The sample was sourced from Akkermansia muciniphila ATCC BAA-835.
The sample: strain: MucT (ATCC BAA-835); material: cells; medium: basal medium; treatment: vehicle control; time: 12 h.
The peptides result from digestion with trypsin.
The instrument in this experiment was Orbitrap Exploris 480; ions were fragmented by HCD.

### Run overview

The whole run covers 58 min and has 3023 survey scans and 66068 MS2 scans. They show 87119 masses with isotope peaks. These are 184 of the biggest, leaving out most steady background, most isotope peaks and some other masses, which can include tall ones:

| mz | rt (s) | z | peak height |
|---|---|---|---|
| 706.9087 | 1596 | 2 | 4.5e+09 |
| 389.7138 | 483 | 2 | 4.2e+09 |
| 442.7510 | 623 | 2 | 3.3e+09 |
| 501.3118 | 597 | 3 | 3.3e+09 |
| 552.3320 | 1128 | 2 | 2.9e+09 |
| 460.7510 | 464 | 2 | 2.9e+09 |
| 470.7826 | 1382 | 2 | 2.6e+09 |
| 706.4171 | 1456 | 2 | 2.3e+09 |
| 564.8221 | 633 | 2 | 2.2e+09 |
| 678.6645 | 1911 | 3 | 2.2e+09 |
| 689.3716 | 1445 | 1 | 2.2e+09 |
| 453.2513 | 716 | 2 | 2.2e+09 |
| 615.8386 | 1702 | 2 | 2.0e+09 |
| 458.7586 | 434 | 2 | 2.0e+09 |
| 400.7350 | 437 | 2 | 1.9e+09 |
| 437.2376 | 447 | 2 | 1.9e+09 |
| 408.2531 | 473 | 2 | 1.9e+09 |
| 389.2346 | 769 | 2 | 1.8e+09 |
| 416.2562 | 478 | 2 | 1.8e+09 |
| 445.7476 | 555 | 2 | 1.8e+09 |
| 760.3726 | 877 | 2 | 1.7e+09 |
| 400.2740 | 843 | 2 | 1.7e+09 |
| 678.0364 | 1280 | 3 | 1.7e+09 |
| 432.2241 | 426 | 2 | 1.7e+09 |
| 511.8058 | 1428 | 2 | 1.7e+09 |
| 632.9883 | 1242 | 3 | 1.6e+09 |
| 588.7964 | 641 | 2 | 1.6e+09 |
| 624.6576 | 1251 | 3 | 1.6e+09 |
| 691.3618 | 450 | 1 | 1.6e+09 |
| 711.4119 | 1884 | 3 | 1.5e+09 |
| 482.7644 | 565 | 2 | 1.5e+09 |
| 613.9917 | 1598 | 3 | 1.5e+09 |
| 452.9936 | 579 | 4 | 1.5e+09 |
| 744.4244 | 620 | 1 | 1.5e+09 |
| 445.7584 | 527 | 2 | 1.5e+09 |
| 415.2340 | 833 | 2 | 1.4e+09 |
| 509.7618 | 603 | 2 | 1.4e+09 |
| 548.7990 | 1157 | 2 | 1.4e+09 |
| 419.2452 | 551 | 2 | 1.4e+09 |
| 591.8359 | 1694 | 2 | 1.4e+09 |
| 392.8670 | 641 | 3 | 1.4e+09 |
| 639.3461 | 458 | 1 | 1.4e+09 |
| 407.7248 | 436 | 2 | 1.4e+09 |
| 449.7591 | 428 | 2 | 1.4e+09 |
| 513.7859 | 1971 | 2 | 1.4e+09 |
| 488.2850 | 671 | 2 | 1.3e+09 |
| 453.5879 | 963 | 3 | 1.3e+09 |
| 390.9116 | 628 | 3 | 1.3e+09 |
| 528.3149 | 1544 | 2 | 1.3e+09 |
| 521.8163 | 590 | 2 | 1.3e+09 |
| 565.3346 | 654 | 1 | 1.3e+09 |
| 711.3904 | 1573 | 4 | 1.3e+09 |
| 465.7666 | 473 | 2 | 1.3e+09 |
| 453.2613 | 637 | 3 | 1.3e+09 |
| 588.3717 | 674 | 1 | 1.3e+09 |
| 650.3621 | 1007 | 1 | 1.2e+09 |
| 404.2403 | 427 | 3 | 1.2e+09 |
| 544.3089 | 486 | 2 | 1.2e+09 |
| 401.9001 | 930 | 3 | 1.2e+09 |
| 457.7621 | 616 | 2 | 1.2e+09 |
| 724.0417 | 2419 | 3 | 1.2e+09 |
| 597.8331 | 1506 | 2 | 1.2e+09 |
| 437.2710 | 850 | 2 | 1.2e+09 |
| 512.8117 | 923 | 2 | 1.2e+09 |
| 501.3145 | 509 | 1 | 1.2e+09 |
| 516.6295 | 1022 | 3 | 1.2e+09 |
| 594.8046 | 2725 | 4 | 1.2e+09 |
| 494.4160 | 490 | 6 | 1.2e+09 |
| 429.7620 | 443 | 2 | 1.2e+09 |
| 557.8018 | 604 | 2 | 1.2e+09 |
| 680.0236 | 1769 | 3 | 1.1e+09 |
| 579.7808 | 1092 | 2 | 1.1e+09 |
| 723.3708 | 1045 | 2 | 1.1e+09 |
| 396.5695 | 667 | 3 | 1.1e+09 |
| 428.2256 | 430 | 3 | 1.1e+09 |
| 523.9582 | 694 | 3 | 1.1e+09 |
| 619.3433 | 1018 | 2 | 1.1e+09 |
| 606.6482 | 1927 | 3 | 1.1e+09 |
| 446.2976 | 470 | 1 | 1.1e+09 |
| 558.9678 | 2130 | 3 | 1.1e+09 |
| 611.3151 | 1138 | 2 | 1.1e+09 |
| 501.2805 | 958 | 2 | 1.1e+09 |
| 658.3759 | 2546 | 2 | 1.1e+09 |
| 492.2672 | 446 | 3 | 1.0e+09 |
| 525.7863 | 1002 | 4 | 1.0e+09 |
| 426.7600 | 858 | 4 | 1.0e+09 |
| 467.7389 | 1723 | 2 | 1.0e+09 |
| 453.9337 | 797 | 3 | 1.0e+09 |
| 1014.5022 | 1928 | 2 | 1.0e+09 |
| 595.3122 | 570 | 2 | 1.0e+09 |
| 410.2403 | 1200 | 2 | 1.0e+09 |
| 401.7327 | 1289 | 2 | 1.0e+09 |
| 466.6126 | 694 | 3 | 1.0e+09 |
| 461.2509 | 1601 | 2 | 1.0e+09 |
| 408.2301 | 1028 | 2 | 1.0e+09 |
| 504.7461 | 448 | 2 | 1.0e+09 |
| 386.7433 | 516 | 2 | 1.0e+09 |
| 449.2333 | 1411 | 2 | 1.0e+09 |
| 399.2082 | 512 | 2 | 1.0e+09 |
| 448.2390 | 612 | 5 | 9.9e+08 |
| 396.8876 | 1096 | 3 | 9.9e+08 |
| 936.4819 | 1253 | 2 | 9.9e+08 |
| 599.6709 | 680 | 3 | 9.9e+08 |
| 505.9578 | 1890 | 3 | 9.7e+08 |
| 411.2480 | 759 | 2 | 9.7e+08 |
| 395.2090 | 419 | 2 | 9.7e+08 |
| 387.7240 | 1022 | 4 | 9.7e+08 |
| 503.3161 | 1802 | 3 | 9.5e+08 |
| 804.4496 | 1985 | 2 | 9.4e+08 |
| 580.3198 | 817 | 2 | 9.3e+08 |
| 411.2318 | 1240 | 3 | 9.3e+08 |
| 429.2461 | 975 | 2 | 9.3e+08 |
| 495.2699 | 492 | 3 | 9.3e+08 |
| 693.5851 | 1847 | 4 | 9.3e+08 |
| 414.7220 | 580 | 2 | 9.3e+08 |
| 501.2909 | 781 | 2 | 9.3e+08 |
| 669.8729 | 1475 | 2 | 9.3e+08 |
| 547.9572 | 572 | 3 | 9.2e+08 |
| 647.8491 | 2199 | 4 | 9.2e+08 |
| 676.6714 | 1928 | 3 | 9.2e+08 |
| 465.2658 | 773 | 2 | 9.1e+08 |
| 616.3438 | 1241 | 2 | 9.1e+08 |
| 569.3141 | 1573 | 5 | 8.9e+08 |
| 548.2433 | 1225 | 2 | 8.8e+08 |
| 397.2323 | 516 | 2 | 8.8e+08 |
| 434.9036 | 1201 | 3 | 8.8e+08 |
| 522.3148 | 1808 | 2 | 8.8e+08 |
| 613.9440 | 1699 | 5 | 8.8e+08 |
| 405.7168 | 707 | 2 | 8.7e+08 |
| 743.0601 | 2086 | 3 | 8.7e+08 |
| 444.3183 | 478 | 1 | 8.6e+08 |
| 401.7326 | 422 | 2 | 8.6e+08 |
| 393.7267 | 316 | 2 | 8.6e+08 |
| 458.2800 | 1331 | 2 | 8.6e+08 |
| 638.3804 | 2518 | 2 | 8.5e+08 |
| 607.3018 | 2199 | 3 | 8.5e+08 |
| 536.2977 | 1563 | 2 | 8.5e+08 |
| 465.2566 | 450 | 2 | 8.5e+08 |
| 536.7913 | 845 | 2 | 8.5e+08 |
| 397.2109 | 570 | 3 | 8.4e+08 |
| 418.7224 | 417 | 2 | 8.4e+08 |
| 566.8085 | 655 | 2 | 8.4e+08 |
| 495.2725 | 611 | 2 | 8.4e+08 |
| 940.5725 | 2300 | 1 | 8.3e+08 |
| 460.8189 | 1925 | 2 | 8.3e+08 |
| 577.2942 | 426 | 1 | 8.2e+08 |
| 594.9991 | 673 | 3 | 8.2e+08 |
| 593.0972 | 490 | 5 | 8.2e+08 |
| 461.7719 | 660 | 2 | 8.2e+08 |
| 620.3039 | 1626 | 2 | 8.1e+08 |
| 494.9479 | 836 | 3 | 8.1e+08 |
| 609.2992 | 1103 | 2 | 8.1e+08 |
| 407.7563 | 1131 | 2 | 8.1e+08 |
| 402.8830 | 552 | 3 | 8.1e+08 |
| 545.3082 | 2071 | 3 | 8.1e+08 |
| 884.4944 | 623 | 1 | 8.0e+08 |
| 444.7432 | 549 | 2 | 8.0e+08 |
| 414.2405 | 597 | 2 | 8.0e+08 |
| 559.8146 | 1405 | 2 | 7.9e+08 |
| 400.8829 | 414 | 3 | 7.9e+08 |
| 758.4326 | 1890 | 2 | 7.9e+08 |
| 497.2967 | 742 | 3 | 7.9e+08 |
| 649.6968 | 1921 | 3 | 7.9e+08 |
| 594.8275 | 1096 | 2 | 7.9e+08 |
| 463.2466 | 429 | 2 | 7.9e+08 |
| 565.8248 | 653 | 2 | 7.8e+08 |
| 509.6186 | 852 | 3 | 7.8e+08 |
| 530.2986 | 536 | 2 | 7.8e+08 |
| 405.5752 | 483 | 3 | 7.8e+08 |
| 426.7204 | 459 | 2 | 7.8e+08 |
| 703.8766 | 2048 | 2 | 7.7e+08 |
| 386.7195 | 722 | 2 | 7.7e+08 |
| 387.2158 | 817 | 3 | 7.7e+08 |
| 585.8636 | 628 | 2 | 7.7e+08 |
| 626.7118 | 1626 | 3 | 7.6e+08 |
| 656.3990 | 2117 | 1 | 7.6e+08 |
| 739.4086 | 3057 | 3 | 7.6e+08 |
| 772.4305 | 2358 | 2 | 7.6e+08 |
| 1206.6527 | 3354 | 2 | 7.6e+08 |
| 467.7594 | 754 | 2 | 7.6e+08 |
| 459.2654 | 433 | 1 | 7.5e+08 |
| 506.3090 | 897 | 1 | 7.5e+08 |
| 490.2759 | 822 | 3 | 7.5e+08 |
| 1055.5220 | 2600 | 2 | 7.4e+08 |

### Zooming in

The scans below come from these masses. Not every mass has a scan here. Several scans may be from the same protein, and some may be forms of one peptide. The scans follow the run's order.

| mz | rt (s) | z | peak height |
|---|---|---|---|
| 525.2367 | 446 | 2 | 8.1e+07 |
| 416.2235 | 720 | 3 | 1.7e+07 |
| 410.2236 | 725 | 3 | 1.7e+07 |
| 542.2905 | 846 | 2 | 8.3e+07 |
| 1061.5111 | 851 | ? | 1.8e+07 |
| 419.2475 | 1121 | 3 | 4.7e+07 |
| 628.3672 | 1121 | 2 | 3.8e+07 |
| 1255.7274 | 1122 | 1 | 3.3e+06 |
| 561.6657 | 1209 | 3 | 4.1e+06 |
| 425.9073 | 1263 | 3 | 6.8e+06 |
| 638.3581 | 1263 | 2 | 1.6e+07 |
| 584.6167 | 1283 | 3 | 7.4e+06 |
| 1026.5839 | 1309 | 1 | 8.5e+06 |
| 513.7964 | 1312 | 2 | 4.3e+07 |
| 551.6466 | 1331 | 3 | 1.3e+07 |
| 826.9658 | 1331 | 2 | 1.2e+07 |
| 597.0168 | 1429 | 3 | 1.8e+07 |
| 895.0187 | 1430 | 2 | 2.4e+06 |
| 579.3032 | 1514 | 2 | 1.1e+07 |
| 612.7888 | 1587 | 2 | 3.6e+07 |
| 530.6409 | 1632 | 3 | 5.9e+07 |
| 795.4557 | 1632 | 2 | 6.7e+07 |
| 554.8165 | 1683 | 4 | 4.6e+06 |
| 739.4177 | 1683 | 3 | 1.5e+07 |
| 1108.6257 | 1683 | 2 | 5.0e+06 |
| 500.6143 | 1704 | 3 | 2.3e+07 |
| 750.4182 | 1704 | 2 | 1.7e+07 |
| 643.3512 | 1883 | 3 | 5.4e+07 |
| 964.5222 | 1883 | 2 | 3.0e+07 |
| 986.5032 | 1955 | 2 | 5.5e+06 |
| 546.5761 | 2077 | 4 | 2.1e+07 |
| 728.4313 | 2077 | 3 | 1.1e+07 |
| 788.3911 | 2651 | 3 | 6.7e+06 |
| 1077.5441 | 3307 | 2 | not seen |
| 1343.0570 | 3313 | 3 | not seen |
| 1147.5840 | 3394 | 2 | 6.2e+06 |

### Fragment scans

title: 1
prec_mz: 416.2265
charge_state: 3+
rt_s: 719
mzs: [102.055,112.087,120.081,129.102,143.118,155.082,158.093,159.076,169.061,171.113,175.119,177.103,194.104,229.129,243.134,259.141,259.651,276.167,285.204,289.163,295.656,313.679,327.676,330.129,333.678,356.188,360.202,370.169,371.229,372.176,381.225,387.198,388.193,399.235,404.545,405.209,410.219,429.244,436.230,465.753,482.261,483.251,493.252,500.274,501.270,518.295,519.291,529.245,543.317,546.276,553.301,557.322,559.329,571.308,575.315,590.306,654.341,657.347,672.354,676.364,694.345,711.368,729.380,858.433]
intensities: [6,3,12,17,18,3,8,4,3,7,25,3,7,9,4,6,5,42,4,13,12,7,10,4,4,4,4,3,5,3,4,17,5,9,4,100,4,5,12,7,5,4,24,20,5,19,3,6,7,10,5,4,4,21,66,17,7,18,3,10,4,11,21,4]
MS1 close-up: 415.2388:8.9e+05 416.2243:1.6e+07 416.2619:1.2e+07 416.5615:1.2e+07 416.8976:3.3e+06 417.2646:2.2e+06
Shortlist:
  KLEEATGIETR | 99%
Source protein: ATP-dependent 6-phosphofructokinase (pfkA, B2UL30)
Assignments:
102.055: imm E
112.087: imm R-NH3
143.118: internal GI-CO
158.093: y1-NH3
159.076: internal TG
171.113: internal GI
175.119: y1
194.104: y3-H2O(2+)
243.134: internal LE
259.141: y2-NH3
259.651: y4(2+)
276.167: y2
327.676: b6-H2O(2+)
330.129: internal EEA
356.188: b7-H2O(2+)
371.229: b3
372.176: internal LEE
387.198: y3-H2O
405.209: y3
410.219: prec-H2O(3+)
482.261: b4-H2O
500.274: b4
501.270: y4-NH3
518.295: y4
543.317: a5
553.301: b5-H2O
571.308: b5
575.315: y5
654.341: b6-H2O
672.354: b6
676.364: y6
711.368: b7-H2O
729.380: b7
858.433: y8-H2O

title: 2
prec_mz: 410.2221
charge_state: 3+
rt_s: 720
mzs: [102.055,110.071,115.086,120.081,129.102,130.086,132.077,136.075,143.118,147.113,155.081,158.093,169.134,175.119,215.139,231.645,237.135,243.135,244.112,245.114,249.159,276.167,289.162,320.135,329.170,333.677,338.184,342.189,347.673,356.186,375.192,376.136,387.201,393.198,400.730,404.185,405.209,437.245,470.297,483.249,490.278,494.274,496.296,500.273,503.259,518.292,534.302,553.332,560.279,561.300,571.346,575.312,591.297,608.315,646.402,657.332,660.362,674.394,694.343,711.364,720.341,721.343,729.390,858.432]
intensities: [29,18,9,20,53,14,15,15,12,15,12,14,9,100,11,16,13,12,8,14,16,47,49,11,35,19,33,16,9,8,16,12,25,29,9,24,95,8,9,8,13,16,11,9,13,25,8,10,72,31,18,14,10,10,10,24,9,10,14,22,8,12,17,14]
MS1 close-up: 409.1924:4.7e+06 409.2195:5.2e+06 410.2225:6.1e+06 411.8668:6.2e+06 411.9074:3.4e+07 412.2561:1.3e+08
Shortlist: no peptide assigned

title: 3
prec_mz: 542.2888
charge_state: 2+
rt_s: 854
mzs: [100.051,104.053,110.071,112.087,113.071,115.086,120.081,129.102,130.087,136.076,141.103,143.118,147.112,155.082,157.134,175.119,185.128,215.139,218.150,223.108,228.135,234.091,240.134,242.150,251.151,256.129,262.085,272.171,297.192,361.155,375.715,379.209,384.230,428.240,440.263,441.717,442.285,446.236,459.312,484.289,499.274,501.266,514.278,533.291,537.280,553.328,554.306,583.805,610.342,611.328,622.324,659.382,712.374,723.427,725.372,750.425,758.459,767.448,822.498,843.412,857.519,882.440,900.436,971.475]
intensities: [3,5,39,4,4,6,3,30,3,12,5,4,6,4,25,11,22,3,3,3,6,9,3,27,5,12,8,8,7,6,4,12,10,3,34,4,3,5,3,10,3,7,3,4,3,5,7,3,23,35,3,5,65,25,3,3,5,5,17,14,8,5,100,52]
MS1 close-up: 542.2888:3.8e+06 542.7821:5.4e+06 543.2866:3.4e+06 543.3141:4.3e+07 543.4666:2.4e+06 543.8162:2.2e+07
Shortlist:
  SC[+71.0371]VLGHIQR | 55%
Source protein: ATP-dependent 6-phosphofructokinase (pfkA, B2UL30), if the peptide is right
Assignments:
110.071: imm H
112.087: imm R-NH3
175.119: y1
234.091: a2
262.085: b2
361.155: b3
533.291: prec-H2O(2+)
553.328: y4
610.342: y5
723.427: y6
822.498: y7

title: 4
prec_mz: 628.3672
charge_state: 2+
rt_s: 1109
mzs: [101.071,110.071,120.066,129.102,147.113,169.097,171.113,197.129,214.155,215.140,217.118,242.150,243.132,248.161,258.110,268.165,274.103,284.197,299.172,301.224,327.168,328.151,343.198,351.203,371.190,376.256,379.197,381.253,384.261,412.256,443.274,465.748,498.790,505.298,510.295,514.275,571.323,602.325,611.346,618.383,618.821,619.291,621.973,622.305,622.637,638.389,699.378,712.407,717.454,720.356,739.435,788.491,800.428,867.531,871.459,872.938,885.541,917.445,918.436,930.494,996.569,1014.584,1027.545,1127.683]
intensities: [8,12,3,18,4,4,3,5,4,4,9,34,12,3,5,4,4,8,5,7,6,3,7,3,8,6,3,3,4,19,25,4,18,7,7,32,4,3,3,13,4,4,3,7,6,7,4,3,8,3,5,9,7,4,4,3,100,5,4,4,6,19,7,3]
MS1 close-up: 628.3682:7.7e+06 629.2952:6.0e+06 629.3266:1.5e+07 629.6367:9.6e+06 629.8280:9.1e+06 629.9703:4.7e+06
Shortlist:
  GAIEPAVLEKTK | 99%
Source protein: ATP-dependent 6-phosphofructokinase (pfkA, B2UL30)
Assignments:
101.071: a2
129.102: y1-H2O
147.113: y1
169.097: internal PA
171.113: internal AV
214.155: a3
215.140: internal IE-CO
242.150: b3
243.132: internal IE
248.161: y2
268.165: internal PAV
284.197: internal AVL
343.198: a4
371.190: b4
376.256: y3
381.253: internal PAVL
443.274: y8(2+)
498.790: y9-H2O(2+)
505.298: y4
510.295: internal PAVLE
618.383: y5
638.389: internal PAVLEK
717.454: y6
788.491: y7
867.531: y8-H2O
885.541: y8
996.569: y9-H2O
1014.584: y9
Apparently also in the isolation window: TGDLATGAPGEIR (2+, m/z 629.33): b3 274.103, y5 571.323, y7 699.378, y8 800.428, y9 871.459

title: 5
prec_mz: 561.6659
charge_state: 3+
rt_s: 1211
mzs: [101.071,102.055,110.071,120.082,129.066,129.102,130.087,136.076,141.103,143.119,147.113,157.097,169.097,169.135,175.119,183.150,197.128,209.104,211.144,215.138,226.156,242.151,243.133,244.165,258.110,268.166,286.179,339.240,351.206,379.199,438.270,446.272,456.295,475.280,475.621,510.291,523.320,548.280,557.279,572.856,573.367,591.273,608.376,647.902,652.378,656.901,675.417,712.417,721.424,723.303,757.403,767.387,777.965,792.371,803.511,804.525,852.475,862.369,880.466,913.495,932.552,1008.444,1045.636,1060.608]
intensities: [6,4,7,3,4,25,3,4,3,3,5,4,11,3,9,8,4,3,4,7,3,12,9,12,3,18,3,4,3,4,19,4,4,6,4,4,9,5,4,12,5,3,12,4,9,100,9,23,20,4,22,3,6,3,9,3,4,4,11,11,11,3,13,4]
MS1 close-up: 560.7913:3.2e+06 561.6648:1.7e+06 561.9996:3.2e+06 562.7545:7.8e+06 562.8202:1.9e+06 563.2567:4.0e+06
Compared with scan 4, this peptide measures about 427.26 Da heavier. The peaks in common include scan 4's b3. Shifted by that mass, divided by the ion's charge: scan 4's y2 to 675.417 (y6 here), y3 to 803.511 (y7 here), y4 to 932.552 (y8 here), y5 to 1045.636 (y9 here), y8(2+) to 656.901 (y12(2+) here).
Shortlist:
  GAIEPAVLEKTKATVR | 99%
Source protein: ATP-dependent 6-phosphofructokinase (pfkA, B2UL30)
Assignments:
101.071: a2
102.055: imm E
129.066: b2
141.103: internal PA-CO
169.097: internal PA
175.119: y1
215.138: internal IE-CO
242.151: b3
243.133: internal IE
268.166: internal PAV
446.272: y4
510.291: internal PAVLE
523.320: y9(2+)
572.856: y10(2+)
608.376: y11(2+)
647.902: y12-H2O(2+)
656.901: y12(2+)
675.417: y6
712.417: y13-H2O(2+)
721.424: y13(2+)
777.965: y14(2+)
803.511: y7
932.552: y8
1045.636: y9

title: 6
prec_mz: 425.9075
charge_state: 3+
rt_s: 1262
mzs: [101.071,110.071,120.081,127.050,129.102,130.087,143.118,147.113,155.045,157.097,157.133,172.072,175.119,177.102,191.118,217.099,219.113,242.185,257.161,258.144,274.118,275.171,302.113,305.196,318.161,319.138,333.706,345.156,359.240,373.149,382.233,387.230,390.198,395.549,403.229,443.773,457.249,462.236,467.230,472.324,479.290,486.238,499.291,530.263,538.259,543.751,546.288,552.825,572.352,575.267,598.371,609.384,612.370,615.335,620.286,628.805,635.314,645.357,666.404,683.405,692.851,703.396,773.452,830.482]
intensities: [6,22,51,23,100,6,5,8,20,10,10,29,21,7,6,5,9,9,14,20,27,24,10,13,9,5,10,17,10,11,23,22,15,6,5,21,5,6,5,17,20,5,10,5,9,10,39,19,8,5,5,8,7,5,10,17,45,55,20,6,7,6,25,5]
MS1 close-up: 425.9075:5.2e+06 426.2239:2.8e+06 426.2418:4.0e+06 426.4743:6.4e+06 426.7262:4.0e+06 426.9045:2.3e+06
Shortlist:
  GNFAIKVGVDQK | 99%
Source protein: ATP-dependent 6-phosphofructokinase (pfkA, B2UL30)
Assignments:
101.071: imm Q
120.081: imm F
129.102: y1-H2O
130.087: y1-NH3
147.113: y1
155.045: b2-NH3
157.097: internal VG
172.072: b2
191.118: internal FA-CO
219.113: internal FA
242.185: internal IK
257.161: y2-H2O
258.144: y2-NH3
275.171: y2
302.113: b3-NH3
319.138: b3
373.149: b4-NH3
387.230: y7(2+)
390.198: y3
443.773: y8(2+)
479.290: y9(2+)
486.238: b5-NH3
546.288: y5
552.825: y10(2+)
645.357: y6
773.452: y7

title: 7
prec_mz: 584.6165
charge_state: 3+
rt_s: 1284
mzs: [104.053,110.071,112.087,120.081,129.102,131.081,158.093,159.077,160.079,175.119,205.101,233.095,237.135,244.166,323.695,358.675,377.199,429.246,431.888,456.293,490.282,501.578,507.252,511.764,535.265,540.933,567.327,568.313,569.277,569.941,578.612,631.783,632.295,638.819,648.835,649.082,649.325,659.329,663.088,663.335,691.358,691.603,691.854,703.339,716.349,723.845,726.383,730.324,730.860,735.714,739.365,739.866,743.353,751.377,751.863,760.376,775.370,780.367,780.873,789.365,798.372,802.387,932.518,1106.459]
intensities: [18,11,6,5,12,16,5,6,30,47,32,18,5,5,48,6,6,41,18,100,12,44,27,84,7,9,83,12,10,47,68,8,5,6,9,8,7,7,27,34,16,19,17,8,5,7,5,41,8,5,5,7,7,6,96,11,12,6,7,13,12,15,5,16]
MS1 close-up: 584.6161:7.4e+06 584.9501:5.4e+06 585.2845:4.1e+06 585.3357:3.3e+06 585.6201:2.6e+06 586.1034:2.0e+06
Shortlist:
  MTPERDGGFDRLAMR | 99%
Source protein: Transcriptional regulator, AsnC family (Amuc_1770, B2UMN2)
Assignments:
104.053: imm M
112.087: imm R-NH3
120.081: imm F
158.093: y1-NH3
175.119: y1
205.101: a2
233.095: b2
323.695: y5(2+)
377.199: y3
490.282: y4
507.252: y13(3+)
511.764: y9(2+)
540.933: y14(3+)
569.277: y10(2+)
578.612: prec-H2O(3+)
631.783: b11(2+)
638.819: y11-NH3(2+)
703.339: y12-NH3(2+)
723.845: b13(2+)
730.324: b6
751.377: y13-H2O(2+)
751.863: y13-NH3(2+)
760.376: y13(2+)
780.367: b14-H2O(2+)
780.873: b14-H2O(2+)+i
789.365: b14(2+)
802.387: y14-NH3(2+)
1106.459: b10

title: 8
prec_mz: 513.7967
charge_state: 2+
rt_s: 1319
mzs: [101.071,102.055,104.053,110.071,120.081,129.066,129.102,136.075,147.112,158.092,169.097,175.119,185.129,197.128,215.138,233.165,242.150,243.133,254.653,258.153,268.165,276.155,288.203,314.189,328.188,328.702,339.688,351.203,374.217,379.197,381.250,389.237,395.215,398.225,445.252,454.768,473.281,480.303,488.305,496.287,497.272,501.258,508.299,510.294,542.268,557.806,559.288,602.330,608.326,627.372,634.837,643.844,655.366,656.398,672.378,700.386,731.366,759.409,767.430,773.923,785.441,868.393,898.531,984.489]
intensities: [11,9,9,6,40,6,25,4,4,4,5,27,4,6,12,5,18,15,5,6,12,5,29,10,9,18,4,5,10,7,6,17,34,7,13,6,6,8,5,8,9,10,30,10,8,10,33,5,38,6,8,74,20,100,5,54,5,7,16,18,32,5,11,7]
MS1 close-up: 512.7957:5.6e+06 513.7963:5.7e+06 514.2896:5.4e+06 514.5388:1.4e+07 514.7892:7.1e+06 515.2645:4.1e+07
Against scan 4, this peptide measures about 229.14 Da lighter. The peaks in common include that scan's b3 and y1. Shifted by that mass, divided by the ion's charge: scan 4's y4 to 276.155 (y2 here), y5 to 389.237 (y3 here), y6 to 488.305 (y4 here), y8 to 656.398 (y6 here), y8(2+) to 328.702 (y6(2+) here).
Shortlist:
  GAIEPAVLEK | 99%
Source protein: ATP-dependent 6-phosphofructokinase (pfkA, B2UL30)
Assignments:
101.071: a2
102.055: imm E
129.066: b2
129.102: y1-H2O
147.112: y1
242.150: b3
268.165: internal PAV
276.155: y2
328.702: y6(2+)
381.250: internal PAVL
389.237: y3
488.305: y4
510.294: internal PAVLE
656.398: y6
767.430: y7-H2O
785.441: y7
898.531: y8

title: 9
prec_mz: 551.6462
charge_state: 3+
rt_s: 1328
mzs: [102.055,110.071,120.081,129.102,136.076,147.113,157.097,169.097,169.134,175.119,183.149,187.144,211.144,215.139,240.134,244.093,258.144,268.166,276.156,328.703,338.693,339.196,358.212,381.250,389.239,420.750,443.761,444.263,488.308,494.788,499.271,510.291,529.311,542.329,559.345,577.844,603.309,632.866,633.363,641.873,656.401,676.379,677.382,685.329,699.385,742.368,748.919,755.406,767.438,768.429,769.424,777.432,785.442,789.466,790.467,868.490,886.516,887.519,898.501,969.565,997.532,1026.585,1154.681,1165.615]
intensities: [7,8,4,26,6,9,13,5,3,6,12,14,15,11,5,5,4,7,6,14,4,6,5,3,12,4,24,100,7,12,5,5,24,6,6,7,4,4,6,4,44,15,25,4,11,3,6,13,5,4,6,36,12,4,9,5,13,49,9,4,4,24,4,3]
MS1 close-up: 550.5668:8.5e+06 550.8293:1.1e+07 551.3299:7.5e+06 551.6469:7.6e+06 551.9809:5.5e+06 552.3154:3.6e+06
Compared with scan 8, the neutral mass is about 626.34 Da heavier. Recurring here: that scan's y1, y2, y3, y4, y6, y6(2+) and y7. Shifted by that mass: that scan's b2 to 755.406 (b8 here), b3 to 868.490 (b9 here).
Shortlist:
  VGVDQKGAIEPAVLEK | 99%
Source protein: ATP-dependent 6-phosphofructokinase (pfkA, B2UL30)
Assignments:
102.055: imm E
129.102: a2
147.113: y1
157.097: b2
169.097: internal PA
244.093: internal DQ
258.144: y2-H2O
268.166: internal PAV
276.156: y2
328.703: y6(2+)
381.250: internal PAVL
389.239: y3
488.308: y4
499.271: b10(2+)
510.291: internal PAVLE
559.345: y5
577.844: y11(2+)
632.866: y12-H2O(2+)
633.363: y12-NH3(2+)
641.873: y12(2+)
656.401: y6
699.385: y13(2+)
748.919: y14(2+)
755.406: b8
767.438: y7-H2O
777.432: y15(2+)
785.442: y7
868.490: b9
969.565: y9
997.532: b10
1026.585: y10
1154.681: y11
1165.615: b12
Apparently also in the isolation window: LTPLFPKER (2+, m/z 550.83): y1 175.119, b2 215.139, y4 529.311, y5 676.379, y6 789.466, y7 886.516

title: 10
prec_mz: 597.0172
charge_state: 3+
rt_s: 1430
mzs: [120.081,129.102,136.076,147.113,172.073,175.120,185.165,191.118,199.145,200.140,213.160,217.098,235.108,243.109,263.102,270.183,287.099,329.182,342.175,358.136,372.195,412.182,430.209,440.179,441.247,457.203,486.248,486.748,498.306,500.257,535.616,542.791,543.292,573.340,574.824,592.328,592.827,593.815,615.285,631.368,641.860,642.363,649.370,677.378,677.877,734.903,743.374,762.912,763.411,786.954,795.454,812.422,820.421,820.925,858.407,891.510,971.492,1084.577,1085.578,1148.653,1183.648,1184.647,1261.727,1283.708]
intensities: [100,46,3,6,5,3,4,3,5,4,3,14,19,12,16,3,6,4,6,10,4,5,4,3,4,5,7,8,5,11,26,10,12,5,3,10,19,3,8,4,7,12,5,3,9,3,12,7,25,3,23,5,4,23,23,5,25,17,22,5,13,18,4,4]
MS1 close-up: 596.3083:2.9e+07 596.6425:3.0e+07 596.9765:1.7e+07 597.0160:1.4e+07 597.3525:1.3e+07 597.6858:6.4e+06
Shortlist:
  AKGGTILGTVNKGNFAIK | 90%
Source protein: ATP-dependent 6-phosphofructokinase (pfkA, B2UL30)
Assignments:
120.081: b3-H2O(2+)
129.102: y1-H2O
147.113: y1
200.140: b2
329.182: internal GGTI
573.340: y17(3+)
574.824: y11(2+)
631.368: y12(2+)
649.370: y6
786.954: y16-NH3(2+)
795.454: y16(2+)
891.510: y8
1148.653: y11
1261.727: y12
Apparently also in the isolation window: FDGNAVVIIDKDNNPR (3+, m/z 596.31): y1 175.120, b2 263.102, y4 500.257, y5 615.285, y7 858.407, y8 971.492, y9 1084.577, y10 1183.648

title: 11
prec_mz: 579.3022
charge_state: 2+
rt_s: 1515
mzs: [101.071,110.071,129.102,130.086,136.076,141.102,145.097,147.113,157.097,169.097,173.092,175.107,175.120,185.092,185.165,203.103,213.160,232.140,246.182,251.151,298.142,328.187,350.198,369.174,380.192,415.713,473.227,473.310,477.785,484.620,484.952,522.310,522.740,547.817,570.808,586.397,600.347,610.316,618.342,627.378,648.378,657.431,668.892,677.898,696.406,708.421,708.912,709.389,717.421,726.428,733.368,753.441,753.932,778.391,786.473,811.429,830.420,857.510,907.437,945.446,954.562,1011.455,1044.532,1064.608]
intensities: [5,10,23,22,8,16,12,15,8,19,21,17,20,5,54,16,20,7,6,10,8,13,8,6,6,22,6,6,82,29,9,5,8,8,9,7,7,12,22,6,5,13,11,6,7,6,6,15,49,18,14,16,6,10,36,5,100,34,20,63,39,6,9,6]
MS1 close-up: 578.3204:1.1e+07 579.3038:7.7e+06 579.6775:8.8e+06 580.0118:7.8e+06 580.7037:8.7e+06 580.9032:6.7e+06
Shortlist:
  LVDPDCQLVR | 99%
Source protein: ATP-dependent 6-phosphofructokinase (pfkA, B2UL30)
Assignments:
101.071: imm Q
175.120: y1
185.165: a2
213.160: b2
328.187: b3
415.713: y7(2+)
473.227: y8(2+)
618.342: y5
733.368: y6
830.420: y7
945.446: y8
Apparently also in the isolation window: TTPAEALQVVK (2+, m/z 578.83): y1 147.113, b2 203.103, y2 246.182, y4 473.310, y5 586.397, y6 657.431, y7 786.473, y8 857.510, y9 954.562

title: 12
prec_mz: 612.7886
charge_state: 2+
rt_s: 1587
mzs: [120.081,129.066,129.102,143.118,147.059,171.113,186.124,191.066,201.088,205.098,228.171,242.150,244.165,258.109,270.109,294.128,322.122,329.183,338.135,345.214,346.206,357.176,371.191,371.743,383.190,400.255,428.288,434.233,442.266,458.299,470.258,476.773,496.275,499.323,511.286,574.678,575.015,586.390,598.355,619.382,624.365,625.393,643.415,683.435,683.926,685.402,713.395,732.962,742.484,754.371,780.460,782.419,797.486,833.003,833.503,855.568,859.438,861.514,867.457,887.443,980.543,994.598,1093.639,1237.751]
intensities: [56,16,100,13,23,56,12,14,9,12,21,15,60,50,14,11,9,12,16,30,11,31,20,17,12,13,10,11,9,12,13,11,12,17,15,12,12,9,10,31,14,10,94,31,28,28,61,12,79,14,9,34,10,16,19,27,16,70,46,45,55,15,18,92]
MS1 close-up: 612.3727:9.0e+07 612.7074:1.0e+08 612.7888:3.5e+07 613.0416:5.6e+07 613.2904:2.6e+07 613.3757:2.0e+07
Shortlist:
  TARDLGVC[+71.0371]FGD | 40%
Source protein: ATP-dependent 6-phosphofructokinase (pfkA, B2UL30), if the peptide is right
Assignments:
120.081: imm F
191.066: y2
338.135: y3
685.402: a7
713.395: b7
887.443: b8

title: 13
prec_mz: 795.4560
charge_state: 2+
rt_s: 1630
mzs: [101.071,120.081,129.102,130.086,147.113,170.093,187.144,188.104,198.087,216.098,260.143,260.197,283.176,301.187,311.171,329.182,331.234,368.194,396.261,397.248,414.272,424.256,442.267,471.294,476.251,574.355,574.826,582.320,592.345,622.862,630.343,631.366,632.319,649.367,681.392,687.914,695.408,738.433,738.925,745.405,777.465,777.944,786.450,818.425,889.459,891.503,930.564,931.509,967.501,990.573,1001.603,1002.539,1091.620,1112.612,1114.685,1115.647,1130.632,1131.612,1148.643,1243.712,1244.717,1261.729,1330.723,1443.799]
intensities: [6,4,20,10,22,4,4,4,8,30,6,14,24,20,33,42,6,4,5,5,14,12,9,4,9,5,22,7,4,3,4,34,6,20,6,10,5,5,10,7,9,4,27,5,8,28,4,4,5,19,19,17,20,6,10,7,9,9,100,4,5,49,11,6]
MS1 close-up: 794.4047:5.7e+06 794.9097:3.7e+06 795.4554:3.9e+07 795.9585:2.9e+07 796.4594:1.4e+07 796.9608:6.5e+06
Compared with scan 10, this peptide measures about 199.13 Da lighter. Recurring here: scan 10's y1, y6, y8, y11, y11(2+), y12 and y12(2+).
Shortlist:
  GGTILGTVNKGNFAIK | 99%
Source protein: ATP-dependent 6-phosphofructokinase (pfkA, B2UL30)
Assignments:
120.081: imm F
129.102: y1-H2O
130.086: y1-NH3
147.113: y1
188.104: a3
198.087: b3-H2O
216.098: b3
260.197: y2
301.187: a4
311.171: b4-H2O
329.182: b4
331.234: y3
414.272: a5
424.256: b5-H2O
442.267: b5
574.826: y11(2+)
582.320: b7-H2O
592.345: y5
630.343: b13(2+)
631.366: y12(2+)
649.367: y6
681.392: b8-H2O
687.914: y13(2+)
738.433: y14(2+)
777.465: y7
786.450: prec-H2O(2+)
891.503: y8
990.573: y9
1091.620: y10
1112.612: b12
1130.632: y11-H2O
1131.612: y11-NH3
1148.643: y11
1243.712: y12-H2O
1244.717: y12-H2O+i
1261.729: y12
1330.723: b14
1443.799: b15

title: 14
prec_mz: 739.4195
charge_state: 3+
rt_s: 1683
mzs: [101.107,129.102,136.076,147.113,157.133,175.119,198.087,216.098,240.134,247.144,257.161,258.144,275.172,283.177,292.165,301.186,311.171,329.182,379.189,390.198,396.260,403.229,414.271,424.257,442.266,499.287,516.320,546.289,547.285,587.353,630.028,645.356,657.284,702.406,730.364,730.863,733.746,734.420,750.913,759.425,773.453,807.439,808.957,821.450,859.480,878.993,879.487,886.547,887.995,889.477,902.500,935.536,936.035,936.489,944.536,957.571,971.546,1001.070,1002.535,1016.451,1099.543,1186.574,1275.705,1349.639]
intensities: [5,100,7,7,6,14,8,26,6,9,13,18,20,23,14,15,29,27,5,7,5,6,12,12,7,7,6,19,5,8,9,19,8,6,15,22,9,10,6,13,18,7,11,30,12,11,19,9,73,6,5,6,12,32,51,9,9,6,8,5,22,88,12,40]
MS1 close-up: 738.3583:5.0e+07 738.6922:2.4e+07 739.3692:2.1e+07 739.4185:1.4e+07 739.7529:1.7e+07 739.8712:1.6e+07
Relative to scan 13, this peptide measures about 626.34 Da heavier. Shared peaks include that scan's b3, b4, b5 and y1. Moved by the same mass, divided by the ion's charge: scan 13's y3 to 957.571 (y9 here), y6 to 1275.705 (y12 here), y11(2+) to 887.995 (y17(2+) here), y12(2+) to 944.536 (y18(2+) here), y13(2+) to 1001.070 (y19(2+) here).
Shortlist:
  GGTILGTVNKGNFAIKVGVDQK | 99%
Source protein: ATP-dependent 6-phosphofructokinase (pfkA, B2UL30)
Assignments:
101.107: imm K
129.102: y1-H2O
147.113: y1
198.087: b3-H2O
216.098: b3
257.161: y2-H2O
258.144: y2-NH3
275.172: y2
301.186: a4
311.171: b4-H2O
329.182: b4
390.198: y3
414.271: a5
424.257: b5-H2O
442.266: b5
499.287: b6
546.289: y5
645.356: y6
702.406: y13(2+)
733.746: prec-NH3(3+)
750.913: y14-NH3(2+)
759.425: y14(2+)
773.453: y7
808.957: y15(2+)
859.480: y16(2+)
878.993: y17-H2O(2+)
879.487: y17-NH3(2+)
887.995: y17(2+)
935.536: y18-H2O(2+)
936.035: y18-H2O(2+)+i
944.536: y18(2+)
957.571: y9
971.546: b20(2+)
1001.070: y19(2+)
1275.705: y12
Apparently also in the isolation window: KYSYDSFALVER (2+, m/z 739.37): y1 175.119, b2 292.165, y3 403.229, y5 587.353, b5 657.284, y6 734.420, y7 821.450, y9 1099.543, y10 1186.574, y11 1349.639

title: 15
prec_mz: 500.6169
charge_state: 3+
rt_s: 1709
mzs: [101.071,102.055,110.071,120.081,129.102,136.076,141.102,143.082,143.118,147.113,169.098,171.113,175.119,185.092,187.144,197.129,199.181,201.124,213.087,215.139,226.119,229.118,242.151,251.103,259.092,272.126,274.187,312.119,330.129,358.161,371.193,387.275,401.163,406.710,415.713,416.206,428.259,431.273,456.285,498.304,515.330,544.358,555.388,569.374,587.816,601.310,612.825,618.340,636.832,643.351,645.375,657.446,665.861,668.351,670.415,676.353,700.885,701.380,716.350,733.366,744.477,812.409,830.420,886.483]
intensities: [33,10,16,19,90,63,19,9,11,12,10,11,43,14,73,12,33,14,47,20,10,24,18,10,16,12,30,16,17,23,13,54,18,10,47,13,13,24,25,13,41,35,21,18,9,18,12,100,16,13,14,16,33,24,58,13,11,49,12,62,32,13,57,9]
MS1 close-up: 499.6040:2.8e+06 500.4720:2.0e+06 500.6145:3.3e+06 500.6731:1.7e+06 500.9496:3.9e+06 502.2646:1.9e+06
Against scan 11, the neutral mass is about 342.24 Da heavier. The peaks in common include that scan's y1, y5, y6, y7 and y7(2+). Shifted by that mass: scan 11's b2 to 555.388 (b5 here), b3 to 670.415 (b6 here).
Shortlist:
  TLKLVDPDCQLVR | 99%
Source protein: ATP-dependent 6-phosphofructokinase (pfkA, B2UL30)
Assignments:
101.071: imm Q
175.119: y1
185.092: internal DP-CO
187.144: a2
197.129: b2-H2O
213.087: internal DP
215.139: b2
242.151: internal QL
274.187: y2
387.275: y3
406.710: y7-H2O(2+)
415.713: y7(2+)
456.285: internal KLVD
498.304: y4-NH3
515.330: y4
555.388: b5
601.310: y5-NH3
618.340: y5
643.351: y11(2+)
670.415: b6
733.366: y6
812.409: y7-H2O
830.420: y7

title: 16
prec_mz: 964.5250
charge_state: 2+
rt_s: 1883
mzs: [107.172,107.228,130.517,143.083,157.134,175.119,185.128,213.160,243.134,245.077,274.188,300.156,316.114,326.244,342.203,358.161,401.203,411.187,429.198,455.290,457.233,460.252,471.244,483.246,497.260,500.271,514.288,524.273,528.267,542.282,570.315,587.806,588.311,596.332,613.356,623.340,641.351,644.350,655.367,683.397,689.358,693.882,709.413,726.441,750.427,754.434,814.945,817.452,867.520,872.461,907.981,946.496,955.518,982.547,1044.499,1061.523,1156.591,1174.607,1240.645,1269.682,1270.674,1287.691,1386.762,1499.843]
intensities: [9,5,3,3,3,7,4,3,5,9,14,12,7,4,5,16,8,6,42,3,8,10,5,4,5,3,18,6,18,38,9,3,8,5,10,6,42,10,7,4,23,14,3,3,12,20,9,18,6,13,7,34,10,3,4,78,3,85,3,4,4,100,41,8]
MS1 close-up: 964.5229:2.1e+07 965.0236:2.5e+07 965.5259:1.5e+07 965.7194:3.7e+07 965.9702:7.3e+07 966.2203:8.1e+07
Shortlist:
  LADELVLLDEKTQGEVR | 99%
Source protein: ATP-dependent 6-phosphofructokinase (pfkA, B2UL30)
Assignments:
157.134: a2
175.119: y1
185.128: b2
213.160: internal LV
243.134: internal EL
245.077: internal DE
274.188: y2
300.156: b3
316.114: internal ADE
326.244: internal LVL
342.203: internal ELV
358.161: internal DEL
401.203: a4
411.187: b4-H2O
429.198: b4
455.290: internal ELVL
457.233: internal DELV
460.252: y4
471.244: internal LLDE
514.288: a5
524.273: b5-H2O
542.282: b5
587.806: y10(2+)
588.311: y5
613.356: a6
623.340: b6-H2O
641.351: b6
644.350: y11(2+)
689.358: y6
693.882: y12(2+)
726.441: a7
750.427: y13(2+)
754.434: b7
814.945: y14(2+)
817.452: y7
867.520: b8
872.461: y15(2+)
907.981: y16(2+)
946.496: y8
955.518: prec-H2O(2+)
982.547: b9
1044.499: y9-NH3
1061.523: y9
1156.591: y10-H2O
1174.607: y10
1269.682: y11-H2O
1270.674: y11-NH3
1287.691: y11
1386.762: y12
1499.843: y13

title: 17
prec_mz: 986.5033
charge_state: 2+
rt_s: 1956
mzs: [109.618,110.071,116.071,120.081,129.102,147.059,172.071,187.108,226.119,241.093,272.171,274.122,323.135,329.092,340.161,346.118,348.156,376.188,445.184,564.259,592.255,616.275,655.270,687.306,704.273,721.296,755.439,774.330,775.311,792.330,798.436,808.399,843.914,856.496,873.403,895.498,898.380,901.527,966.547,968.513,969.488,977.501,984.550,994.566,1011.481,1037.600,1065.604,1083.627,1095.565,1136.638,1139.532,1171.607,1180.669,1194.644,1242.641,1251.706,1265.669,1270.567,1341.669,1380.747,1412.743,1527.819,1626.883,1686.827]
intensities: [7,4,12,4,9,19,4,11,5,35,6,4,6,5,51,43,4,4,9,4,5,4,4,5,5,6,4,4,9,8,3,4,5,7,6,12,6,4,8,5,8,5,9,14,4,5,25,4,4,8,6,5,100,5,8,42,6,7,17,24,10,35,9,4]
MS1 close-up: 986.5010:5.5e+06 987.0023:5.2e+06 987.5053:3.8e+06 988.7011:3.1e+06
Shortlist:
  NGC[+71.0371]VFEAPVQTERLAVAP | 90%
Source protein: Transcriptional regulator, AsnC family (Amuc_1770, B2UMN2)
Assignments:
116.071: y1
120.081: imm F
172.071: b2
187.108: y2
274.122: internal C[+71.0371]V
329.092: b3-NH3
346.118: b3
348.156: internal FEA
376.188: internal VFE
445.184: b4
564.259: a5
592.255: b5
704.273: b6-NH3
721.296: b6
755.439: y7
774.330: b7-H2O
775.311: b7-NH3
792.330: b7
808.399: b14(2+)
843.914: b15(2+)
856.496: y8
966.547: y9-H2O
977.501: prec-H2O(2+)
984.550: y9
1065.604: y10-H2O
1083.627: y10
1180.669: y11
1251.706: y12
1380.747: y13
1527.819: y14
1626.883: y15
1686.827: b15

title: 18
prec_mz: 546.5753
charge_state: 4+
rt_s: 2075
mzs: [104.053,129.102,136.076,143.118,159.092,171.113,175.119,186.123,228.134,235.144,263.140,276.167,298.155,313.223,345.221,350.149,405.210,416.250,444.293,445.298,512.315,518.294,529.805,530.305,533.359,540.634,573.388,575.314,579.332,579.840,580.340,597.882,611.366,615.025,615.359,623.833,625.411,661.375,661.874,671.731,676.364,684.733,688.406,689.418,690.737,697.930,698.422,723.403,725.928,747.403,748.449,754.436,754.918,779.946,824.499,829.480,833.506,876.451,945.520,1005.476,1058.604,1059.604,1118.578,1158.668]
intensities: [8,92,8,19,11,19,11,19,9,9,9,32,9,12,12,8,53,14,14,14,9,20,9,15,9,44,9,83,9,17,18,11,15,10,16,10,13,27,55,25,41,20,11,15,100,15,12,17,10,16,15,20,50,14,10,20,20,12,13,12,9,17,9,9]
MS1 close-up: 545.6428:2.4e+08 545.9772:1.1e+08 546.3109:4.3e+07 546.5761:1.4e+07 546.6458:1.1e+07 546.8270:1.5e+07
Compared with scan 1, this peptide measures about 936.61 Da heavier. Recurring here: that scan's y1, y2, y3, y4, y5 and y6.
Shortlist:
  LGGIGKVIAKKLEEATGIETR | 99%
Source protein: ATP-dependent 6-phosphofructokinase (pfkA, B2UL30)
Assignments:
143.118: a2
171.113: b2
175.119: y1
186.123: internal GK
228.134: b3
276.167: y2
313.223: internal IAK
405.210: y3
518.294: y4
533.359: b11(2+)
575.314: y5
615.025: y17(3+)
615.359: y17(3+)+i
623.833: y11(2+)
625.411: b7
671.731: y19(3+)
676.364: y6
690.737: y20(3+)
723.403: y13(2+)
747.403: y7
779.946: y14(2+)
824.499: b17-H2O(2+)
829.480: y15(2+)
833.506: b17(2+)
876.451: y8
1005.476: y9
1118.578: y10

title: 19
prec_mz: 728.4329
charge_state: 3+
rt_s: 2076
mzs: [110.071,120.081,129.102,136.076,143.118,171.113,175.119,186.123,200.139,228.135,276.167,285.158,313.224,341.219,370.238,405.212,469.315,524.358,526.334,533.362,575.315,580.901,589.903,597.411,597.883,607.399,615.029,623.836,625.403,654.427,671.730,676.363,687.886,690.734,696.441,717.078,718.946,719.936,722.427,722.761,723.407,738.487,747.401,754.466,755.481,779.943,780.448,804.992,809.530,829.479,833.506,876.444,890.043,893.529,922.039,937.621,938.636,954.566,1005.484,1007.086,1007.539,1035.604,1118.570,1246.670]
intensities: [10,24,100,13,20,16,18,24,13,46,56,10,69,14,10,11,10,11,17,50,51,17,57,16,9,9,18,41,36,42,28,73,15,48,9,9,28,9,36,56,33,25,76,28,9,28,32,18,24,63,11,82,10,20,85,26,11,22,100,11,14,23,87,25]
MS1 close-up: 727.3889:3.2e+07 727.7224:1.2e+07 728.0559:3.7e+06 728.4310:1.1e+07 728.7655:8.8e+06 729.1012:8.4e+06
Same neutral mass as scan 18, at another charge and at about the same time. The peaks in common include scan 18's y9, y10, y11(2+), y13(2+), y14(2+), y15(2+), y19(3+) and y20(3+).
Shortlist:
  LGGIGKVIAKKLEEATGIETR | 99%
Source protein: ATP-dependent 6-phosphofructokinase (pfkA, B2UL30)
Assignments:
143.118: a2
171.113: b2
175.119: y1
186.123: internal GK
200.139: a3
228.135: b3
276.167: y2
285.158: internal GGIG
313.224: a4
341.219: b4
405.212: y3
469.315: b10(2+)
524.358: b11-H2O(2+)
526.334: b6
533.362: b11(2+)
575.315: y5
580.901: b12-H2O(2+)
589.903: b12(2+)
597.411: a7
607.399: b7-H2O
623.836: y11(2+)
625.403: b7
654.427: b13(2+)
671.730: y19(3+)
676.363: y6
687.886: y12(2+)
690.734: y20(3+)
718.946: b14(2+)
722.427: prec-H2O(3+)
722.761: prec-NH3(3+)
723.407: y13(2+)
738.487: b8
747.401: y7
754.466: b15(2+)
779.943: y14(2+)
780.448: y14(2+)+i
804.992: b16(2+)
809.530: b9
829.479: y15(2+)
833.506: b17(2+)
876.444: y8
890.043: b18(2+)
893.529: y16(2+)
922.039: y17(2+)
937.621: b10
954.566: b19(2+)
1005.484: y9
1007.086: y19(2+)
1035.604: y20(2+)
1118.570: y10
1246.670: y11

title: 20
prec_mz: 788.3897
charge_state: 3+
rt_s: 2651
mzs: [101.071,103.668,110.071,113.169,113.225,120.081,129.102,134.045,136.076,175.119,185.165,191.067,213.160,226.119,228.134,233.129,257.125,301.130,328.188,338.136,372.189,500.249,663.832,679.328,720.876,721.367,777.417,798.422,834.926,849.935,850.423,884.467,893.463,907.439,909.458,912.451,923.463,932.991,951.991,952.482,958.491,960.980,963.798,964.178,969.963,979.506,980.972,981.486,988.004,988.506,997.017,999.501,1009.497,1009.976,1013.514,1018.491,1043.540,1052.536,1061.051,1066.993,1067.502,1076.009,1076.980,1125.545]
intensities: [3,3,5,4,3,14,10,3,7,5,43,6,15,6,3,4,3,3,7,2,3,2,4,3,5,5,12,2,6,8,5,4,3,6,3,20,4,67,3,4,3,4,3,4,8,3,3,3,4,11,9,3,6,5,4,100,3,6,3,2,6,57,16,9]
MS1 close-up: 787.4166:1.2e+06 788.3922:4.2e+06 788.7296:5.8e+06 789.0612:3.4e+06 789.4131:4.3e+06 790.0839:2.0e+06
Shortlist:
  LVDPDC[+71.0371]QLVRTARDLGVCFGD | 30%
Source protein: ATP-dependent 6-phosphofructokinase (pfkA, B2UL30), if the peptide is right
Assignments:
101.071: imm Q
120.081: imm F
134.045: y1
185.165: a2
191.067: y2
213.160: b2
328.188: b3
338.136: y3
679.328: y18(3+)
912.451: y16(2+)
969.963: y17(2+)
1009.976: y18-NH3(2+)
1013.514: b18(2+)
1018.491: y18(2+)
1066.993: y19-H2O(2+)
1067.502: y19-NH3(2+)
1076.009: y19(2+)
1125.545: y20(2+)

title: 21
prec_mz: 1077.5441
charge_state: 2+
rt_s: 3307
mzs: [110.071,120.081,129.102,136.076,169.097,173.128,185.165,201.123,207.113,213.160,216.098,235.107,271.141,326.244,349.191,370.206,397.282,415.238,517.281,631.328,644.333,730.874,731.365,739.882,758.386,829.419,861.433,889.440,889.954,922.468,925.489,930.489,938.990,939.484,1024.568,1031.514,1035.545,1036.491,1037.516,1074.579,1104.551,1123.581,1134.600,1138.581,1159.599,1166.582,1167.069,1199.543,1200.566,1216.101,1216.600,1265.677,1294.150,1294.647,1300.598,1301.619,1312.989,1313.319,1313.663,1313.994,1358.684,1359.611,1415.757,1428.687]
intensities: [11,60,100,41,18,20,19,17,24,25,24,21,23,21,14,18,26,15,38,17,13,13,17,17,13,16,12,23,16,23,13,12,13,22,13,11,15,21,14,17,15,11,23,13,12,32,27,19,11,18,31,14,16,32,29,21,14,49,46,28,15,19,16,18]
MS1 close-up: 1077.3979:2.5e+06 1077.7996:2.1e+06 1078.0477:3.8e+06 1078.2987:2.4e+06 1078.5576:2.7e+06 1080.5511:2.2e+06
Shortlist: not identified

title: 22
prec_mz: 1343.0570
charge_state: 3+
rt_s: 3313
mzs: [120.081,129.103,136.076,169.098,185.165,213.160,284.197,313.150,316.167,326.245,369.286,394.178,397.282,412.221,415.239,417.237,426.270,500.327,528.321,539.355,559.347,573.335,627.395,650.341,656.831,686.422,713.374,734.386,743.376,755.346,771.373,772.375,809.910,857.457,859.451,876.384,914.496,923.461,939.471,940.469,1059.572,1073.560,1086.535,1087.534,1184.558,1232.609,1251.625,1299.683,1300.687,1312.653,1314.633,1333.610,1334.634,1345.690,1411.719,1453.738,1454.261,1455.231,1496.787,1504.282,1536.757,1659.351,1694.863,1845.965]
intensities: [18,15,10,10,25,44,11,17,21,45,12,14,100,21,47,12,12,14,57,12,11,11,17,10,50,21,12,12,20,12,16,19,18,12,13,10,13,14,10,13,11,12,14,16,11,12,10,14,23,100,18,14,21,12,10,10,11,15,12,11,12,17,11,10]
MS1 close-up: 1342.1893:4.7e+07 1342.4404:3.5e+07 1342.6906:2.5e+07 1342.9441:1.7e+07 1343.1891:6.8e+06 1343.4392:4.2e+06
Shortlist: unassigned

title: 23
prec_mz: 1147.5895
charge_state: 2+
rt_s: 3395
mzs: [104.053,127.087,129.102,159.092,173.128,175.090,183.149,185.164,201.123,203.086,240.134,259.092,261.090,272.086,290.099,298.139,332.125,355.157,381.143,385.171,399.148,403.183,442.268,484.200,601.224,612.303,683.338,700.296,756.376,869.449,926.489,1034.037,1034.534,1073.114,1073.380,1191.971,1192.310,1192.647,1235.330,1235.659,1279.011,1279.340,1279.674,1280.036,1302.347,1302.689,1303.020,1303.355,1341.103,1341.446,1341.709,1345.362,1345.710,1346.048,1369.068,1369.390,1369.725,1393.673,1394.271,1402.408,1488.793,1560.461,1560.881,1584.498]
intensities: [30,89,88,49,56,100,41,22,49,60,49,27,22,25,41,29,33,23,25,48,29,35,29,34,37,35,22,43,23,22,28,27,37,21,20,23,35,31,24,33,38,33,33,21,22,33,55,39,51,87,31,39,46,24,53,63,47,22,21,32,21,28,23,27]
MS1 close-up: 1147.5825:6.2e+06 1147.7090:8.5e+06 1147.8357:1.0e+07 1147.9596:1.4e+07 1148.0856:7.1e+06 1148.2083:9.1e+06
Shortlist: no reliable match

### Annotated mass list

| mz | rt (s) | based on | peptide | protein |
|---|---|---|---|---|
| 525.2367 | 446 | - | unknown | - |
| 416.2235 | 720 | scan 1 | KLEEATGIETR | pfkA |
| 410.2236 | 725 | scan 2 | unknown | - |
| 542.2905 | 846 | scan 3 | SC[+71.0371]VLGHIQR (uncertain) | pfkA, if the peptide is right |
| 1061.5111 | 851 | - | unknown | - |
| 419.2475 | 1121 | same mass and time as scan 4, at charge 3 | GAIEPAVLEKTK | pfkA |
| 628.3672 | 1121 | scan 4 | GAIEPAVLEKTK | pfkA |
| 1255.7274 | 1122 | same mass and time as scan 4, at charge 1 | GAIEPAVLEKTK | pfkA |
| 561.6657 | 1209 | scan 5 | GAIEPAVLEKTKATVR | pfkA |
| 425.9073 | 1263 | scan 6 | GNFAIKVGVDQK | pfkA |
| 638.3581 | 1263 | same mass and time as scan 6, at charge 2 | GNFAIKVGVDQK | pfkA |
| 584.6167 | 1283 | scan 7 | MTPERDGGFDRLAMR | Transcriptional regulator, AsnC family (B2UMN2) |
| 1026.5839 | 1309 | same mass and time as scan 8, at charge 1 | GAIEPAVLEK | pfkA |
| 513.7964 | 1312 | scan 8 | GAIEPAVLEK | pfkA |
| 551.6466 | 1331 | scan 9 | VGVDQKGAIEPAVLEK | pfkA |
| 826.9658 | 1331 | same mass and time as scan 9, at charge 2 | VGVDQKGAIEPAVLEK | pfkA |
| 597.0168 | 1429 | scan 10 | AKGGTILGTVNKGNFAIK | pfkA |
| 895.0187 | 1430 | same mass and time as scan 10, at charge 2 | AKGGTILGTVNKGNFAIK | pfkA |
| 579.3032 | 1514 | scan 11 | LVDPDCQLVR | pfkA |
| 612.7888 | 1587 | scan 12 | TARDLGVC[+71.0371]FGD (only a guess) | pfkA, if the peptide is right |
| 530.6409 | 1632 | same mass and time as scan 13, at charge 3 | GGTILGTVNKGNFAIK | pfkA |
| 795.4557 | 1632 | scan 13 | GGTILGTVNKGNFAIK | pfkA |
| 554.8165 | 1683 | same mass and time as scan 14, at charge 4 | GGTILGTVNKGNFAIKVGVDQK | pfkA |
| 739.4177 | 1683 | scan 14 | GGTILGTVNKGNFAIKVGVDQK | pfkA |
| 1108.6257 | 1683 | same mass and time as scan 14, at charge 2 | GGTILGTVNKGNFAIKVGVDQK | pfkA |
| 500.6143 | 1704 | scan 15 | TLKLVDPDCQLVR | pfkA |
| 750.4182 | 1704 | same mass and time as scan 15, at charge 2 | TLKLVDPDCQLVR | pfkA |
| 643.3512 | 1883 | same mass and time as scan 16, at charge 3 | LADELVLLDEKTQGEVR | pfkA |
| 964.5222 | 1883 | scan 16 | LADELVLLDEKTQGEVR | pfkA |
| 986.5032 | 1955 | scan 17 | NGC[+71.0371]VFEAPVQTERLAVAP | Transcriptional regulator, AsnC family (B2UMN2) |
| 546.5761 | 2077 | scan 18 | LGGIGKVIAKKLEEATGIETR | pfkA |
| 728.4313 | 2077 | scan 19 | LGGIGKVIAKKLEEATGIETR | pfkA |
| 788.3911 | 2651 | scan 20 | LVDPDC[+71.0371]QLVRTARDLGVCFGD (only a guess) | pfkA, if the peptide is right |
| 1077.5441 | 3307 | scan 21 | unknown | - |
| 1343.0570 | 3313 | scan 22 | unknown | - |
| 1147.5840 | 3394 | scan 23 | unknown | - |

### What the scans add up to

- Scans 1, 4, 5, 6, 8, 9, 10, 11, 13, 14, 15, 16, 18 and 19: 13 peptides of ATP-dependent 6-phosphofructokinase (pfkA, B2UL30). These scans cover residues 65-104, 240-277 and 336-348 of its 359 residues. Scans 3, 12 and 20 may belong here too.
- Scans 7 and 17: 2 peptides of Transcriptional regulator, AsnC family (Amuc_1770, B2UMN2). These scans cover residues 70-84 and 144-161 of its 161 residues.